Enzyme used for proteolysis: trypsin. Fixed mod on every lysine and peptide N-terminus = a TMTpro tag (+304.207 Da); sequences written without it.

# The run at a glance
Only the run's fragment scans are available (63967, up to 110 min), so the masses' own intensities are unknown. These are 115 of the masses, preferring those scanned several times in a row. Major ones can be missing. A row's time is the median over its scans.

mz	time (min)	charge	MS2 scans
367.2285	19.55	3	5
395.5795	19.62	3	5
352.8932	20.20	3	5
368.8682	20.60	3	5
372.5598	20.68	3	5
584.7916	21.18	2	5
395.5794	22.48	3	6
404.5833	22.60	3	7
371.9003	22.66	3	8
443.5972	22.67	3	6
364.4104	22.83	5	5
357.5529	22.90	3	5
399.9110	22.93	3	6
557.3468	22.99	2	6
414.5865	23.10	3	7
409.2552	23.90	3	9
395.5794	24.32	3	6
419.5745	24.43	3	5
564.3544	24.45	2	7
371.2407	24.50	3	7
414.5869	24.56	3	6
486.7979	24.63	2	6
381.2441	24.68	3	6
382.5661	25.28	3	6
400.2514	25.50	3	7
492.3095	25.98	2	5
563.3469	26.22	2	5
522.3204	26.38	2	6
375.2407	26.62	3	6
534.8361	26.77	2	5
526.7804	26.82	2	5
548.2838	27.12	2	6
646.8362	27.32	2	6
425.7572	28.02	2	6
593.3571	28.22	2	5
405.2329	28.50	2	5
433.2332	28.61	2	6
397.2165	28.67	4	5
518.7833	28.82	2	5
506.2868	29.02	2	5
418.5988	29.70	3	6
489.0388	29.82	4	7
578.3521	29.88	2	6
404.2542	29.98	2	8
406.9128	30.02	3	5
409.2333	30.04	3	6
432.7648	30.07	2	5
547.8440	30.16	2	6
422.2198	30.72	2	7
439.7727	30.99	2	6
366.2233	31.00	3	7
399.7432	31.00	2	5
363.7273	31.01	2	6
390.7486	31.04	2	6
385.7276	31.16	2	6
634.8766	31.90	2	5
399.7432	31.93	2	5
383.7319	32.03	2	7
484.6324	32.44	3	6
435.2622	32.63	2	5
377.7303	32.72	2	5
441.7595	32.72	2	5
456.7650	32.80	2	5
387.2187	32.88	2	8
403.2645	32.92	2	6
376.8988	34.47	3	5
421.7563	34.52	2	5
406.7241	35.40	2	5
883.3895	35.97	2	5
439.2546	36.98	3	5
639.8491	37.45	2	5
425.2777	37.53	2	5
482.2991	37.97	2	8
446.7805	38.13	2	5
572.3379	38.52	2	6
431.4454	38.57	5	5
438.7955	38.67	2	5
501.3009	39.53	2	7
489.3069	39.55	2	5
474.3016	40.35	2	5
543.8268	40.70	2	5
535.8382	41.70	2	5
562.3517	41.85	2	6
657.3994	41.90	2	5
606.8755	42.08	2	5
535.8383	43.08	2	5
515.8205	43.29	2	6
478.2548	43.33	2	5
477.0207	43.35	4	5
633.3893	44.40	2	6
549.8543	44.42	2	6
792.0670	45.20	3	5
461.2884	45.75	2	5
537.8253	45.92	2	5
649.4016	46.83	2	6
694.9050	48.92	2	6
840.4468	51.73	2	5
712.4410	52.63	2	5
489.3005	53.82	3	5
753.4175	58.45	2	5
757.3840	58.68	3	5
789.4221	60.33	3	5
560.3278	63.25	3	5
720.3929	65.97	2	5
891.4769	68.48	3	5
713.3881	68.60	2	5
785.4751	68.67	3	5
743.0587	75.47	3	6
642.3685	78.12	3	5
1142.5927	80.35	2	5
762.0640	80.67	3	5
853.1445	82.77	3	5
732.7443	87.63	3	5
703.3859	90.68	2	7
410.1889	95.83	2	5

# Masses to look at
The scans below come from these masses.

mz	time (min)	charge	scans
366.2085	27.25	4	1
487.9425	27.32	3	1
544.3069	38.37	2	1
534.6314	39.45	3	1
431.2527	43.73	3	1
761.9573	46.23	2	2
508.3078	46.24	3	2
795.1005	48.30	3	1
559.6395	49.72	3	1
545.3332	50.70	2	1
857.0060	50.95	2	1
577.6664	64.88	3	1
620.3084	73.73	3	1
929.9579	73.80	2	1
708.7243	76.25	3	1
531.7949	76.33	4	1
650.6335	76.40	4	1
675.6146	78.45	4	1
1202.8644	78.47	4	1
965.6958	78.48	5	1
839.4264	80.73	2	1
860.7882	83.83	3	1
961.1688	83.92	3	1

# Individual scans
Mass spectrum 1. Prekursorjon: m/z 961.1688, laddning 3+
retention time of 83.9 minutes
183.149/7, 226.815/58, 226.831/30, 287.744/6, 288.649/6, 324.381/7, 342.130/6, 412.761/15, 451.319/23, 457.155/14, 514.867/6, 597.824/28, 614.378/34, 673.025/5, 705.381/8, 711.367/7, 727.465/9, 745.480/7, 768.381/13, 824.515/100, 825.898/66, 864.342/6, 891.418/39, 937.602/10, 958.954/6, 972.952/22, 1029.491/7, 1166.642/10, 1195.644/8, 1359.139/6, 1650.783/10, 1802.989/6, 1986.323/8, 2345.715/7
Rank 1: REDLQFTPEDDMYLPLYK (prob. 99%)
Fragment assignments:
342.130 → internal PED
412.761 → y4^2
451.319 → y1
457.155 → internal PEDD
597.824 → b7^2
614.378 → y2
705.381 → b3
727.465 → y3
768.381 → b10^2
824.515 → y4
825.898 → b11^2
891.418 → b12^2
937.602 → y5
972.952 → b13^2
1029.491 → b14^2
1650.783 → b11

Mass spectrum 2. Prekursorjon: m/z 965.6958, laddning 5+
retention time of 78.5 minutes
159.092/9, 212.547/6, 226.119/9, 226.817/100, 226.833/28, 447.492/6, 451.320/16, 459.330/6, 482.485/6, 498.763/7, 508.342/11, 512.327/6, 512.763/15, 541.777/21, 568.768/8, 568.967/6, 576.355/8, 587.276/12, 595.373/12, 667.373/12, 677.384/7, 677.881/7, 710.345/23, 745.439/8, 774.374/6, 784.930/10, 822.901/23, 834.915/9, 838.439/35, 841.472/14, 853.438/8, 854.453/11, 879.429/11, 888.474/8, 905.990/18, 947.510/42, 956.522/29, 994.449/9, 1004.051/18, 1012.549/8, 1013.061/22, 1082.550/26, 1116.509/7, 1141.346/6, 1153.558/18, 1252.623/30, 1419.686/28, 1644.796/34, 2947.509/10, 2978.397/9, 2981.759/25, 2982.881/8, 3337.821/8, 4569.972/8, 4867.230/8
Rank 1: GKQTQSDQSIETLP(+15.99)TGGQSTAIDSTPLNFDPMGSDSGK (prob. 55%); else GKQTQSDQSIETLPTGGQSTAIDSTPLNFDPM(+15.99)GSDSGK (prob. 25%); else GKQTQSDQSIETLPTGGQSTAIDSTP(+15.99)LNFDPMGSDSGK (prob. 5%)
These differ only in where the modification sits.
Fragment assignments, taking the likeliest candidate:
451.320 → y1
508.342 → y2
512.327 → b4^2
541.777 → y8^2
576.355 → b5^2
595.373 → y3
677.384 → b7^2
677.881 → b7^2 13C
784.930 → b9^2
834.915 → y13^2
841.472 → b10^2
854.453 → y6
905.990 → b11^2
947.510 → b12-H2O^2
956.522 → b12^2
1004.051 → b13-H2O^2
1013.061 → b13^2
1082.550 → y8
Further peaks fit a co-eluting peptide: GSAFGNWEVPQPTQVDYENNLAR [z=3] - b4 667.373, b6 838.439, y7 879.429, b8 1153.558, b9 1252.623, y12 1419.686, y14 1644.796

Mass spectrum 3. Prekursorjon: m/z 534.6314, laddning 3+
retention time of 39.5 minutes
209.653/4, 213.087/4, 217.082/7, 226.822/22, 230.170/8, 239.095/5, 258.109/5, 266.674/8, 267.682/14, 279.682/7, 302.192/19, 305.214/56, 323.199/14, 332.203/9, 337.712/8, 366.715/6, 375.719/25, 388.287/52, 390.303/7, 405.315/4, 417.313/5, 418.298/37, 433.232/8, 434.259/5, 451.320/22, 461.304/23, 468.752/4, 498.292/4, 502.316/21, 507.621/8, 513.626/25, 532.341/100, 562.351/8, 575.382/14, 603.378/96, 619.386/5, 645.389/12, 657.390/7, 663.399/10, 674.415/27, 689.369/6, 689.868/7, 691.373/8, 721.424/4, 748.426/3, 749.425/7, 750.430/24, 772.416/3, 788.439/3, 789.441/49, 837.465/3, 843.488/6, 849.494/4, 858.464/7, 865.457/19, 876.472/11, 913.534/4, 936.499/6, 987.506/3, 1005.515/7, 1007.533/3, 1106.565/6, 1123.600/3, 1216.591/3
Rank 1: LNAAESEMK with an M+1 precursor (prob. 90%)
Fragment assignments:
305.214 → tag ion
390.303 → a1
418.298 → b1
451.320 → y1
532.341 → b2
575.382 → a3
603.378 → b3
657.390 → b4-NH3
674.415 → b4

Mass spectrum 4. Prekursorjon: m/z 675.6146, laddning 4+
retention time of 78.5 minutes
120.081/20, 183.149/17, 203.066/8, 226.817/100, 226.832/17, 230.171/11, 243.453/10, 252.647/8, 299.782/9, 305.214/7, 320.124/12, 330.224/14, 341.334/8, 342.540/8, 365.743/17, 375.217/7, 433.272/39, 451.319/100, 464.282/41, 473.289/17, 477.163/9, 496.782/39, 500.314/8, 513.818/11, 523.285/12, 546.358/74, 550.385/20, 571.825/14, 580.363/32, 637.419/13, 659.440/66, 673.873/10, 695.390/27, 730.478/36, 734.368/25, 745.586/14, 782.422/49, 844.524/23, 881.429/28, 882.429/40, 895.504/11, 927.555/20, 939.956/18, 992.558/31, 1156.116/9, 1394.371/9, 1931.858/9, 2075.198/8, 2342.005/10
Rank 1: QIIANTVDFGASDAPLSDEK (prob. 99%)
Fragment assignments:
120.081 → immonium F
203.066 → internal SD
305.214 → tag ion
320.124 → internal DFG
433.272 → b1
451.319 → y1
496.782 → y6^2
546.358 → b2
580.363 → y2
659.440 → b3
695.390 → y3
730.478 → b4
782.422 → y4
844.524 → b5
895.504 → y5
927.555 → b6-H2O
992.558 → y6

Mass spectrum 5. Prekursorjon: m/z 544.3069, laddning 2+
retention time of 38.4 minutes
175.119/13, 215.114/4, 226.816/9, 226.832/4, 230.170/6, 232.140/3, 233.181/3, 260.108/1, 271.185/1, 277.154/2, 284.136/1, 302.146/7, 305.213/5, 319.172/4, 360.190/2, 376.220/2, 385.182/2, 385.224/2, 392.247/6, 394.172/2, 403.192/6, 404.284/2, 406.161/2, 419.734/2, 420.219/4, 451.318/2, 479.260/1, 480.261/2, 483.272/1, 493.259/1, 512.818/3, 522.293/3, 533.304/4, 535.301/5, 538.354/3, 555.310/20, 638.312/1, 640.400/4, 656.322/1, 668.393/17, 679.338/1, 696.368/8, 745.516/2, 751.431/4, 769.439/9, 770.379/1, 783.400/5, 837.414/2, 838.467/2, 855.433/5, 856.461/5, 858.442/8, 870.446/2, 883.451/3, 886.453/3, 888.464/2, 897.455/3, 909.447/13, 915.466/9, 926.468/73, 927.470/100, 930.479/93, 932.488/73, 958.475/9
Rank 1: SYITSGR (prob. 99%)
Fragment assignments:
175.119 → y1
215.114 → y2-NH3
232.140 → y2
302.146 → y3-NH3
305.213 → tag ion
319.172 → y3
392.247 → b1
403.192 → y4-NH3
420.219 → y4
533.304 → y5
535.301 → precursor-H2O^2
555.310 → b2
640.400 → a3
668.393 → b3
679.338 → y6-NH3
696.368 → y6
751.431 → b4-H2O
769.439 → b4
838.467 → b5-H2O

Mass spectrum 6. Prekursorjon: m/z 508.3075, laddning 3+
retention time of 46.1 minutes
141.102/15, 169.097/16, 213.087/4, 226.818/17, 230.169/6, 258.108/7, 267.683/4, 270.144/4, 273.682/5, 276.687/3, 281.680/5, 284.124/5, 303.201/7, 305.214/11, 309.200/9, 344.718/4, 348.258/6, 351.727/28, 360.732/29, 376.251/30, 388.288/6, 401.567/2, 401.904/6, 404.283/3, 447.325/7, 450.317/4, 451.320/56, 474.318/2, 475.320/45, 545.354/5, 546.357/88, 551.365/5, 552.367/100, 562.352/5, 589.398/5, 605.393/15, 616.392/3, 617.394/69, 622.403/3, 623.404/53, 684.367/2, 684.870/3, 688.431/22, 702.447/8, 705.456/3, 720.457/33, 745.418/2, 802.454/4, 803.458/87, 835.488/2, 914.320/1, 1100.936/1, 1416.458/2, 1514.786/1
Rank 1: AVAAADPATK (prob. 99%)
Fragment assignments:
141.102 → internal PA-CO
169.097 → internal PA
213.087 → internal DP
258.108 → internal AAD
267.683 → y2-H2O^2
270.144 → internal PAT
276.687 → y2^2
284.124 → internal ADP
303.201 → y3-H2O^2
305.214 → tag ion
348.258 → a1
351.727 → y4-H2O^2
360.732 → y4^2
376.251 → b1
447.325 → a2
451.320 → y1
475.320 → b2
546.357 → b3
552.367 → y2
589.398 → a4
605.393 → y3-H2O
617.394 → b4
623.404 → y3
688.431 → b5
702.447 → y4-H2O
720.457 → y4
803.458 → b6
835.488 → y5

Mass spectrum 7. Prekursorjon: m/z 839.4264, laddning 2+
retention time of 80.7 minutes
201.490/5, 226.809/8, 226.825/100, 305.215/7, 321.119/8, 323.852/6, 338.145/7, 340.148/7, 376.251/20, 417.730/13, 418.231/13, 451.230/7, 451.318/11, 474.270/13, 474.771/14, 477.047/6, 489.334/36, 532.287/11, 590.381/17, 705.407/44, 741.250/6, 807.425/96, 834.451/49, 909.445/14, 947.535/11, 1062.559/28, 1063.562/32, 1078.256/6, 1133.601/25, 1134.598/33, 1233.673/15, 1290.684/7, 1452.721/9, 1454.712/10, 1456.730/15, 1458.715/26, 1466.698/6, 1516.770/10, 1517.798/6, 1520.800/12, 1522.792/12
Rank 1: ALTDFM(+15.99)VEFER (prob. 99%)
Fragment assignments:
305.215 → tag ion
376.251 → b1
451.230 → y3
489.334 → b2
590.381 → b3
705.407 → b4
807.425 → precursor-CH4SO^2
909.445 → y7-CH4SO

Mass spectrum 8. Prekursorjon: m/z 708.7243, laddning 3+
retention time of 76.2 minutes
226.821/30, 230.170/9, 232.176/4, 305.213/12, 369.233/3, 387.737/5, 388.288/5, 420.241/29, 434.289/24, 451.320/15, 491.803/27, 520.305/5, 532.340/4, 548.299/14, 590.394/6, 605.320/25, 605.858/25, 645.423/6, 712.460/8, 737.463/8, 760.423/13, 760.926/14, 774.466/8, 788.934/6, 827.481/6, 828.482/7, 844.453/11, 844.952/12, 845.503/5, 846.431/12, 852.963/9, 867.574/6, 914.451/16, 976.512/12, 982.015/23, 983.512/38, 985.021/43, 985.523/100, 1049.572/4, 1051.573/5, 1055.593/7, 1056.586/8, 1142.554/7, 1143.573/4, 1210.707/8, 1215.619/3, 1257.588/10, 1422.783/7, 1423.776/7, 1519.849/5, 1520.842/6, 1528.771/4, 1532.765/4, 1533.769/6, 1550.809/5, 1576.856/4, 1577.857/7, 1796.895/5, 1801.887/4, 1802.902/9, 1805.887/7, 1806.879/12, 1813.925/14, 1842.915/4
Rank 1: DQGPPDLDDIFRK (prob. 99%)
Fragment assignments:
305.213 → tag ion
369.233 → y3-NH3^2
420.241 → b1
434.289 → y4^2
451.320 → y1
491.803 → y5^2
520.305 → a2
548.299 → b2
590.394 → y2-NH3
605.320 → b3
605.858 → y7^2
737.463 → y3-NH3
760.423 → y10^2
760.926 → y10^2 13C
788.934 → y11^2
844.453 → y12-NH3^2
844.952 → y12-NH3^2 13C
852.963 → y12^2
867.574 → y4
914.451 → b6
1142.554 → b8
1210.707 → y7
1257.588 → b9
1422.783 → y9
1423.776 → y9 13C
1519.849 → y10
1520.842 → y10 13C
1576.856 → y11
1577.857 → y11 13C

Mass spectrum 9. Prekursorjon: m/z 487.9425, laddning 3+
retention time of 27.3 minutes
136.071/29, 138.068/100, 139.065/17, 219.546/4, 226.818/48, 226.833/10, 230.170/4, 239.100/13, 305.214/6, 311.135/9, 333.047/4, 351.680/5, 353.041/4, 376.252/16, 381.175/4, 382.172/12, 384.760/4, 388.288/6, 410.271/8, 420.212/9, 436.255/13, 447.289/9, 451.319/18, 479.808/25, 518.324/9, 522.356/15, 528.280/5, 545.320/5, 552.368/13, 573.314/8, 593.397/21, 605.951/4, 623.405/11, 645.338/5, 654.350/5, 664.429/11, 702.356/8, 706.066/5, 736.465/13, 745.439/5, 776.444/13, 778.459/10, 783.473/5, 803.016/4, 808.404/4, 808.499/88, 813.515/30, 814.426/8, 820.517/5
Rank 1: MHEHATK (prob. 90%)
Fragment assignments:
305.214 → tag ion
351.680 → b3^2
420.212 → b4^2
436.255 → b1
451.319 → y1
545.320 → a2
552.368 → y2
573.314 → b2
623.405 → y3
702.356 → b3

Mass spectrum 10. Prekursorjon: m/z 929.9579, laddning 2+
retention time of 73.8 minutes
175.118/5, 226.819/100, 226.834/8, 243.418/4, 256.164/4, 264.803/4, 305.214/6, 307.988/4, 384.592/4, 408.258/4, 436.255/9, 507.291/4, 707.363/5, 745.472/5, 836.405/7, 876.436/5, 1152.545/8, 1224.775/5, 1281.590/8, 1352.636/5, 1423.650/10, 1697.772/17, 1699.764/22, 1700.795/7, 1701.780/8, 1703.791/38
Rank 1: MAAEEFTQAMNGVR (prob. 99%)
Fragment assignments:
175.118 → y1
305.214 → tag ion
408.258 → a1
436.255 → b1
507.291 → b2
707.363 → b4
836.405 → b5
876.436 → y8
1152.545 → y10
1281.590 → y11
1352.636 → y12
1423.650 → y13

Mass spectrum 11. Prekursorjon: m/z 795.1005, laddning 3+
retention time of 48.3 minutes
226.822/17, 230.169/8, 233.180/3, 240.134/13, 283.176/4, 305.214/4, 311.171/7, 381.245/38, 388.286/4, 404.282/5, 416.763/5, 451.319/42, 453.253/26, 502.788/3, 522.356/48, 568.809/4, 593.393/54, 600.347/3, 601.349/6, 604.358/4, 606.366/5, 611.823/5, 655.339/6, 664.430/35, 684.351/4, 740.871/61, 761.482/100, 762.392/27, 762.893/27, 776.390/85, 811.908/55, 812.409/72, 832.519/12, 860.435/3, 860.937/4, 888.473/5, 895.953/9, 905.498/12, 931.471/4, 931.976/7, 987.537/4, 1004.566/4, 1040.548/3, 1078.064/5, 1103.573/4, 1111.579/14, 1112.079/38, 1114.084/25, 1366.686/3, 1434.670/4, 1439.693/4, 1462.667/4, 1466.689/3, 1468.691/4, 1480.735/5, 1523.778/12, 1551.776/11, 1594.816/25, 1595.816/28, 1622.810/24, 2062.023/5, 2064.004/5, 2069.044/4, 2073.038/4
Rank 1: VTREDVMSSGGGAAPAAAK (prob. 99%)
Fragment assignments:
240.134 → internal AAP
305.214 → tag ion
311.171 → internal AAPA
381.245 → y5^2
404.282 → b1
416.763 → y6^2
451.319 → y1
453.253 → b5^2
502.788 → b6^2
522.356 → y2
593.393 → y3
611.823 → b8^2
655.339 → b9^2
664.430 → y4
740.871 → b12^2
761.482 → y5
776.390 → b13^2
811.908 → b14^2
812.409 → b14^2 13C
832.519 → y6
860.435 → b15^2
860.937 → b15^2 13C
888.473 → b5-NH3
895.953 → b16^2
905.498 → b5
931.471 → b17^2
931.976 → b17^2 13C
987.537 → b6-NH3
1004.566 → b6
1366.686 → b10
1480.735 → b12
1523.778 → a13
1551.776 → b13
1594.816 → a14
1595.816 → a14 13C
1622.810 → b14

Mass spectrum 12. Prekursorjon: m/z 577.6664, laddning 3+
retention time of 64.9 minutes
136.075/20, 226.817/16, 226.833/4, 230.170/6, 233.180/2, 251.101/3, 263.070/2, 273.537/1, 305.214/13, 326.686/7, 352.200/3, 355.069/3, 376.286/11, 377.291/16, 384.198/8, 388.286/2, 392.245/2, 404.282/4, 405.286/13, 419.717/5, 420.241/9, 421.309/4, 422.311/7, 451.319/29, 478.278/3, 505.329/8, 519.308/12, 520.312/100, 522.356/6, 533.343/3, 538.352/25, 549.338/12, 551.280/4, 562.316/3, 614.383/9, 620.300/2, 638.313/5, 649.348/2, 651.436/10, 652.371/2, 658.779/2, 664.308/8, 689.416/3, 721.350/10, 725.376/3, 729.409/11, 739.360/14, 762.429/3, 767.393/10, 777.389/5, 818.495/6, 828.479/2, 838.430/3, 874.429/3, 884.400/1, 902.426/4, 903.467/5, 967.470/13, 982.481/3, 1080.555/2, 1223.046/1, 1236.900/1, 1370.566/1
Rank 1: SLM(+15.99)DAEIISK (prob. 99%)
Fragment assignments:
305.214 → tag ion
392.245 → b1
451.319 → y1
505.329 → b2
538.352 → y2
651.436 → y3
652.371 → b3
767.393 → b4
838.430 → b5
903.467 → b6-CH4SO
967.470 → b6
1080.555 → b7

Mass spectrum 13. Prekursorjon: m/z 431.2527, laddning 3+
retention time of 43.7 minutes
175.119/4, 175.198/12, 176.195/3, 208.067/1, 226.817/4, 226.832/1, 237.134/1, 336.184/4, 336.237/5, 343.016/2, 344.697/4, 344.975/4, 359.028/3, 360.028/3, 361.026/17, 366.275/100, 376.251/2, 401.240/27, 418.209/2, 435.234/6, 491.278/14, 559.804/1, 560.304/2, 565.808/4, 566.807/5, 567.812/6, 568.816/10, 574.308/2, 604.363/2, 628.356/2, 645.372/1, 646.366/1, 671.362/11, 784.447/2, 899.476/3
Rank 1: ADLPRPYR (prob. 99%)
Fragment assignments:
175.119 → y1
336.184 → y5-NH3^2
344.697 → y5^2
376.251 → b1
401.240 → y6^2
418.209 → y3-NH3
435.234 → y3
491.278 → b2
574.308 → y4-NH3
604.363 → b3
671.362 → y5-NH3
784.447 → y6-NH3
899.476 → y7-NH3

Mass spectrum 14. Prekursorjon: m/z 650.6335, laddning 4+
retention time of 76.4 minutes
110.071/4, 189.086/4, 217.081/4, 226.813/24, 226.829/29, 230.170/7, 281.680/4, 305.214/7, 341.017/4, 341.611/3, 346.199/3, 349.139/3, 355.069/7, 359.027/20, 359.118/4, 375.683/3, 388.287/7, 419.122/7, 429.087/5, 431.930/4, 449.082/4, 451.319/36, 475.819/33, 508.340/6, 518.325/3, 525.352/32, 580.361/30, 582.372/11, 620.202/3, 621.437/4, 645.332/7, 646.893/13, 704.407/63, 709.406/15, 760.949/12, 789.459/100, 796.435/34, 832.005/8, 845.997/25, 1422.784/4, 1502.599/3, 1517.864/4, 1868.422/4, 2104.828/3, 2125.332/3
Rank 1: AAAKVNEDLGLLSEEK (prob. 99%)
Fragment assignments:
189.086 → internal SE-CO
217.081 → internal SE
281.680 → y2-H2O^2
305.214 → tag ion
346.199 → y3-H2O^2
359.118 → internal NED
451.319 → y1
475.819 → b4^2
518.325 → b3
525.352 → b5^2
580.361 → y2
582.372 → b6^2
646.893 → b7^2
704.407 → b8^2
709.406 → y3
760.949 → b9^2
789.459 → b10^2
796.435 → y4
845.997 → b11^2

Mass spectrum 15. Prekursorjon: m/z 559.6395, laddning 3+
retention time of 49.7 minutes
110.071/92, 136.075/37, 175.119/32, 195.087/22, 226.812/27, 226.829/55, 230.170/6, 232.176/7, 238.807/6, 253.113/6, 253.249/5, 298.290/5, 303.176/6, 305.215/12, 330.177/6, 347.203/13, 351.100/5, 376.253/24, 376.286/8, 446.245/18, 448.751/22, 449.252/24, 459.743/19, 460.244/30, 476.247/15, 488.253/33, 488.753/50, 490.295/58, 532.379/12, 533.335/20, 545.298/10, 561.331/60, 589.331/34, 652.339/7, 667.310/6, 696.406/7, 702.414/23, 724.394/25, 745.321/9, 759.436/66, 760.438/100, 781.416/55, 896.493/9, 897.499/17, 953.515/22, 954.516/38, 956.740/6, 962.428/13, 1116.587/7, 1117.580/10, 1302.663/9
Rank 1: ANAYGHGLLETAR (prob. 99%)
Fragment assignments:
110.071 → immonium H
136.075 → immonium Y
175.119 → y1
195.087 → internal GH
305.215 → tag ion
330.177 → y3-NH3
347.203 → y3
376.253 → b1
448.751 → y8^2
449.252 → y8^2 13C
459.743 → b6^2
476.247 → y4
488.253 → b7^2
490.295 → b2
533.335 → a3
561.331 → b3
589.331 → y5
702.414 → y6
724.394 → b4
759.436 → y7
781.416 → b5
896.493 → y8
953.515 → y9
1116.587 → y10

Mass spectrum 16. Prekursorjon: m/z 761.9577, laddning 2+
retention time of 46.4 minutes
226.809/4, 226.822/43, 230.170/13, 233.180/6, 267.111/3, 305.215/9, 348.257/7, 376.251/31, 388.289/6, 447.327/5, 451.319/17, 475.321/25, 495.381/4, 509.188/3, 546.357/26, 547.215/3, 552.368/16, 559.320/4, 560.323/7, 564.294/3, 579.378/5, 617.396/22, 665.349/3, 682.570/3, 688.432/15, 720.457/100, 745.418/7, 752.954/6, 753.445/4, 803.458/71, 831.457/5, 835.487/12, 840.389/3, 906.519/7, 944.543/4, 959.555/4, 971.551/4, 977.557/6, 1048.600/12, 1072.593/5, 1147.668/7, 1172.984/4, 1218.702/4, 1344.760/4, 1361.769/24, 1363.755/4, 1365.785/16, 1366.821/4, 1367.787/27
The same neutral mass as scan 6, in a different charge state and at about the same time. The peaks in common include that scan's b3, b4, b5, b6, y1, y2, y4 and y5.
Rank 1: AVAAADPATK (prob. 99%)
Fragment assignments:
305.215 → tag ion
348.257 → a1
376.251 → b1
447.327 → a2
451.319 → y1
475.321 → b2
546.357 → b3
552.368 → y2
617.396 → b4
688.432 → b5
720.457 → y4
752.954 → precursor-H2O^2
753.445 → precursor-NH3^2
803.458 → b6
835.487 → y5
906.519 → y6
959.555 → y7-H2O
971.551 → b8
977.557 → y7
1048.600 → y8
1072.593 → b9
1147.668 → y9

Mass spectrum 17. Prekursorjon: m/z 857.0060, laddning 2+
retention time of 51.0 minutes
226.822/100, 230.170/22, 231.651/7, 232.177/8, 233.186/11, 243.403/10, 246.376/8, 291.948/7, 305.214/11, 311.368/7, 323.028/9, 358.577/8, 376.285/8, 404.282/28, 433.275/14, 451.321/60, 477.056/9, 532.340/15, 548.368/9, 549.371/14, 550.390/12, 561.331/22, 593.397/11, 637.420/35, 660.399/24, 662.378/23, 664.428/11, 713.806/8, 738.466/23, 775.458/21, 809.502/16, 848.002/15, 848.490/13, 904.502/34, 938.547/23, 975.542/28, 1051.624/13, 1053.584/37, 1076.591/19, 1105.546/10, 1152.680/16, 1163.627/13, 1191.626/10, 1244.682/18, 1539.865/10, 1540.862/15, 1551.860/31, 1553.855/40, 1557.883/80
Rank 1: GAQTIEATSVK (prob. 99%)
Fragment assignments:
305.214 → tag ion
433.275 → b2
451.321 → y1
550.390 → y2
561.331 → b3
637.420 → y3
662.378 → b4
738.466 → y4
775.458 → b5
809.502 → y5
848.002 → precursor-H2O^2
848.490 → precursor-NH3^2
904.502 → b6
938.547 → y6
975.542 → b7
1051.624 → y7
1076.591 → b8
1152.680 → y8
1163.627 → b9
1244.682 → b10-H2O

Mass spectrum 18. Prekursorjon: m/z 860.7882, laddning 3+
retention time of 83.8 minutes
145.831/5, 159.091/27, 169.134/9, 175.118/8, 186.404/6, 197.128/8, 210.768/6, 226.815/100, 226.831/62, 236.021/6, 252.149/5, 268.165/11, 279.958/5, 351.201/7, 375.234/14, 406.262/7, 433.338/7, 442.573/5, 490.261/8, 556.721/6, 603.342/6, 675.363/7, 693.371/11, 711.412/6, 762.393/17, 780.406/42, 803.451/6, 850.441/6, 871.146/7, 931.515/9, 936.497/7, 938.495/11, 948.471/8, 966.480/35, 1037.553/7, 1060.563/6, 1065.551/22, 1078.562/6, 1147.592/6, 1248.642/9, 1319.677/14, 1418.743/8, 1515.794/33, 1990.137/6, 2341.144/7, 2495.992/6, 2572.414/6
Rank 1: TEGTSWVPVATSEQSLLDTVR (prob. 99%)
Fragment assignments:
159.091 → immonium W
169.134 → internal VP-CO
175.118 → y1
197.128 → internal VP
268.165 → internal PVA
375.234 → y3
406.262 → b1
490.261 → y4
603.342 → y5
675.363 → b4-H2O
693.371 → b4
762.393 → b5-H2O
780.406 → b5
803.451 → y7
931.515 → y8
948.471 → b6-H2O
966.480 → b6
1037.553 → a7
1060.563 → y9
1065.551 → b7
1147.592 → y10
1248.642 → y11
1319.677 → y12
1418.743 → y13
1515.794 → y14

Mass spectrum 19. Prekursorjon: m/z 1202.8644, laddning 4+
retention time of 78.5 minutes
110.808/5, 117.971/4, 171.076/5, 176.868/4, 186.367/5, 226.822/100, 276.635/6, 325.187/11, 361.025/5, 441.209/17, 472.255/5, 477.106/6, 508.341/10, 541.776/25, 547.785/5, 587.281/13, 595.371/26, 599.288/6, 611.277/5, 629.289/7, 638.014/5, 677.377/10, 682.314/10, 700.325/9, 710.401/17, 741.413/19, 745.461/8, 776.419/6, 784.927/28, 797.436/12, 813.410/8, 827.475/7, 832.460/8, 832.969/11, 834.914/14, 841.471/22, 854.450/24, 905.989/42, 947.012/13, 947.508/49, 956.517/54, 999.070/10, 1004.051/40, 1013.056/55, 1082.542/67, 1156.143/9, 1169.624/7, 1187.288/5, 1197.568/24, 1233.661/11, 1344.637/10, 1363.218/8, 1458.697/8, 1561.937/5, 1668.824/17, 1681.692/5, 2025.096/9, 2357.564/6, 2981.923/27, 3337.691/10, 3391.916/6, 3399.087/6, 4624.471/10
Rank 1: GKQTQSDQSIETLPTGGQSTAIDSTPLNFDPMGSDSGK (prob. 90%)
Fragment assignments:
325.187 → internal PLN
441.209 → internal PTGGQ
472.255 → internal PLNF
508.341 → y2
541.776 → y8^2
587.281 → internal PLNFD
595.371 → y3
599.288 → y9^2
677.377 → b7^2
710.401 → y4
741.413 → b8^2
776.419 → b9-NH3^2
784.927 → b9^2
797.436 → y5
832.460 → b10-H2O^2
832.969 → b10-H2O^2 13C
834.914 → y13^2
841.471 → b10^2
854.450 → y6
905.989 → b11^2
947.508 → b12-H2O^2
956.517 → b12^2
1004.051 → b13-H2O^2
1013.056 → b13^2
1082.542 → y8
1197.568 → y9
1344.637 → y10
1458.697 → y11
1668.824 → y13
2025.096 → b13

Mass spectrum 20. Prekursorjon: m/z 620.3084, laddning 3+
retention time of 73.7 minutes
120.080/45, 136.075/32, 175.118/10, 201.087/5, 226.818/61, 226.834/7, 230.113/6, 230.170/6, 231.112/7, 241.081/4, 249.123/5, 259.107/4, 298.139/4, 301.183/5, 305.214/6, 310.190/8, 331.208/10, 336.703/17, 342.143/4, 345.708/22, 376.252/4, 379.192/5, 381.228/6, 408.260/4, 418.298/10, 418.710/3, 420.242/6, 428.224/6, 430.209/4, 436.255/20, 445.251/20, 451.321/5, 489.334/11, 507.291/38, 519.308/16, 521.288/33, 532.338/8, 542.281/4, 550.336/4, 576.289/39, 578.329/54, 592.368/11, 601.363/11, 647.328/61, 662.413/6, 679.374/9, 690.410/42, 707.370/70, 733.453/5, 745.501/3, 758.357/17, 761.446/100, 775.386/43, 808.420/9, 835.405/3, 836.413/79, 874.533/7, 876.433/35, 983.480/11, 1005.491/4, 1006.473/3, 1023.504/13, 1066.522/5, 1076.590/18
The same neutral mass as scan 10, at another charge and at about the same time. The peaks in common include that scan's b1, b2, b4, b5, y1 and y8.
Rank 1: MAAEEFTQAMNGVR (prob. 99%)
Fragment assignments:
120.080 → immonium F
175.118 → y1
201.087 → internal AE
230.113 → internal TQ
231.112 → internal FT-H2O
249.123 → internal FT
305.214 → tag ion
331.208 → y3
408.260 → a1
428.224 → y4-NH3
430.209 → y8-NH3^2
436.255 → b1
445.251 → y4
507.291 → b2
550.336 → a3
576.289 → y5
578.329 → b3
647.328 → y6
679.374 → a4
707.370 → b4
758.357 → y7-NH3
775.386 → y7
808.420 → a5
836.413 → b5
876.433 → y8
983.480 → b6
1005.491 → y9-H2O
1006.473 → y9-NH3
1023.504 → y9
1066.522 → b7-H2O

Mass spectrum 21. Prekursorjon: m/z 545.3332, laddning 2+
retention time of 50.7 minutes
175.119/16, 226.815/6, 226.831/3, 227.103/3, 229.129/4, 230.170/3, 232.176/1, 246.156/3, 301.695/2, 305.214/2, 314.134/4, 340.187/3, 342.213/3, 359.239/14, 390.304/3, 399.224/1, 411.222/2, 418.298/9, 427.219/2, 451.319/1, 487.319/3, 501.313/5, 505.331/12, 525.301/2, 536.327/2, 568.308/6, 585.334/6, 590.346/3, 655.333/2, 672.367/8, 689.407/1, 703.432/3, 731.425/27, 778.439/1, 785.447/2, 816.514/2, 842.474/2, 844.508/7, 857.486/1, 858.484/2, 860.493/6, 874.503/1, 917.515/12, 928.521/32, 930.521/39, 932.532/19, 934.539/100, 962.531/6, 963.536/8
Rank 1: LSPEIAR (prob. 95%)
Fragment assignments:
175.119 → y1
229.129 → y2-NH3
246.156 → y2
305.214 → tag ion
314.134 → internal SPE
340.187 → internal PEI
342.213 → y3-NH3
359.239 → y3
390.304 → a1
411.222 → internal PEIA
418.298 → b1
427.219 → internal SPEI
487.319 → b2-H2O
505.331 → b2
536.327 → precursor-H2O^2
568.308 → y5-NH3
585.334 → y5
672.367 → y6
703.432 → a4
731.425 → b4
816.514 → a5
844.508 → b5

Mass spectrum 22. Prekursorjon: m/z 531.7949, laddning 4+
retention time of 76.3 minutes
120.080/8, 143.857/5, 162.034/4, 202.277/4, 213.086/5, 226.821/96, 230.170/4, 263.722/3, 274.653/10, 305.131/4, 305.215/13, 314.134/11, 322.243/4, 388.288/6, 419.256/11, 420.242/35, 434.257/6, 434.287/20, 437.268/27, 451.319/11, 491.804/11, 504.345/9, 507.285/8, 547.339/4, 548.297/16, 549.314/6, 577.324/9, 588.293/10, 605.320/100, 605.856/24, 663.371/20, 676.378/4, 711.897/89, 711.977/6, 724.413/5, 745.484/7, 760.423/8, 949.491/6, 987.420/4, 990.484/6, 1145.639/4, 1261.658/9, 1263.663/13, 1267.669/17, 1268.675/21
The same neutral mass as scan 8, at another charge and at about the same time. The peaks in common include scan 8's b1, b2, b3, y1, y4^2, y5^2, y7^2 and y10^2.
Rank 1: DQGPPDLDDIFRK (prob. 99%)
Fragment assignments:
120.080 → immonium F
213.086 → internal PD
305.215 → tag ion
420.242 → b1
434.287 → y4^2
451.319 → y1
491.804 → y5^2
507.285 → y10^3
548.297 → b2
549.314 → y6^2
577.324 → a3
588.293 → b3-NH3
605.320 → b3
605.856 → y7^2
663.371 → y8^2
711.897 → y9^2
760.423 → y10^2

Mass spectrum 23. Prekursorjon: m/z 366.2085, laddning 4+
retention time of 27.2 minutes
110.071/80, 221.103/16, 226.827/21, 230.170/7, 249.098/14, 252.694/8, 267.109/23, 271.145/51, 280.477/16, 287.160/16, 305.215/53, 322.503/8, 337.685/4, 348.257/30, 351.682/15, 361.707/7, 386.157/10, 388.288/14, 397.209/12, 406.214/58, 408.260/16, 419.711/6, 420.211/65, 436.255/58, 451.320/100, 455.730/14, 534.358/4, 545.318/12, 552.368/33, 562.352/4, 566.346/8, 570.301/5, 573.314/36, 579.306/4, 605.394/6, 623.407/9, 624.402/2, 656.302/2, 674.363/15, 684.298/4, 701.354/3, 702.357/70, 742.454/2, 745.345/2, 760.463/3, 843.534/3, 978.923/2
The same neutral mass as scan 9, at another charge and at about the same time. Shared peaks include scan 9's b1, b2, b3, b3^2, b4^2, y1, y2 and y3.
Rank 1: MHEHATK (prob. 99%)
Fragment assignments:
110.071 → immonium H
249.098 → internal HE-H2O
267.109 → internal HE
280.477 → b4^3
287.160 → b2^2
305.215 → tag ion
351.682 → b3^2
361.707 → precursor-H2O^4
408.260 → a1
420.211 → b4^2
436.255 → b1
451.320 → y1
455.730 → b5^2
534.358 → y2-H2O
545.318 → a2
552.368 → y2
573.314 → b2
605.394 → y3-H2O
623.407 → y3
674.363 → a3
702.357 → b3
742.454 → y4-H2O
760.463 → y4

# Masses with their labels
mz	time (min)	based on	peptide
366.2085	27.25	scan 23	MHEHATK
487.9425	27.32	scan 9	MHEHATK
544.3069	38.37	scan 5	SYITSGR
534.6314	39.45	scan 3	LNAAESEMK with an M+1 precursor
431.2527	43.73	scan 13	ADLPRPYR
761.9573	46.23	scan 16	AVAAADPATK
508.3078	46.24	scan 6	AVAAADPATK
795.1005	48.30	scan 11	VTREDVMSSGGGAAPAAAK
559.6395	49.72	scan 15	ANAYGHGLLETAR
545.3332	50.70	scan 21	LSPEIAR
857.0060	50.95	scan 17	GAQTIEATSVK
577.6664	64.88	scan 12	SLM(+15.99)DAEIISK
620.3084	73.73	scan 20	MAAEEFTQAMNGVR
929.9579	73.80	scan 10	MAAEEFTQAMNGVR
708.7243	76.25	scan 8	DQGPPDLDDIFRK
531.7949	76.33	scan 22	DQGPPDLDDIFRK
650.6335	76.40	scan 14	AAAKVNEDLGLLSEEK
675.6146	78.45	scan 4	QIIANTVDFGASDAPLSDEK
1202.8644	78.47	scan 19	GKQTQSDQSIETLPTGGQSTAIDSTPLNFDPMGSDSGK
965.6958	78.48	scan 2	GKQTQSDQSIETLP(+15.99)TGGQSTAIDSTPLNFDPMGSDSGK (site uncertain)
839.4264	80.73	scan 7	ALTDFM(+15.99)VEFER
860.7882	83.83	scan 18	TEGTSWVPVATSEQSLLDTVR
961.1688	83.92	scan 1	REDLQFTPEDDMYLPLYK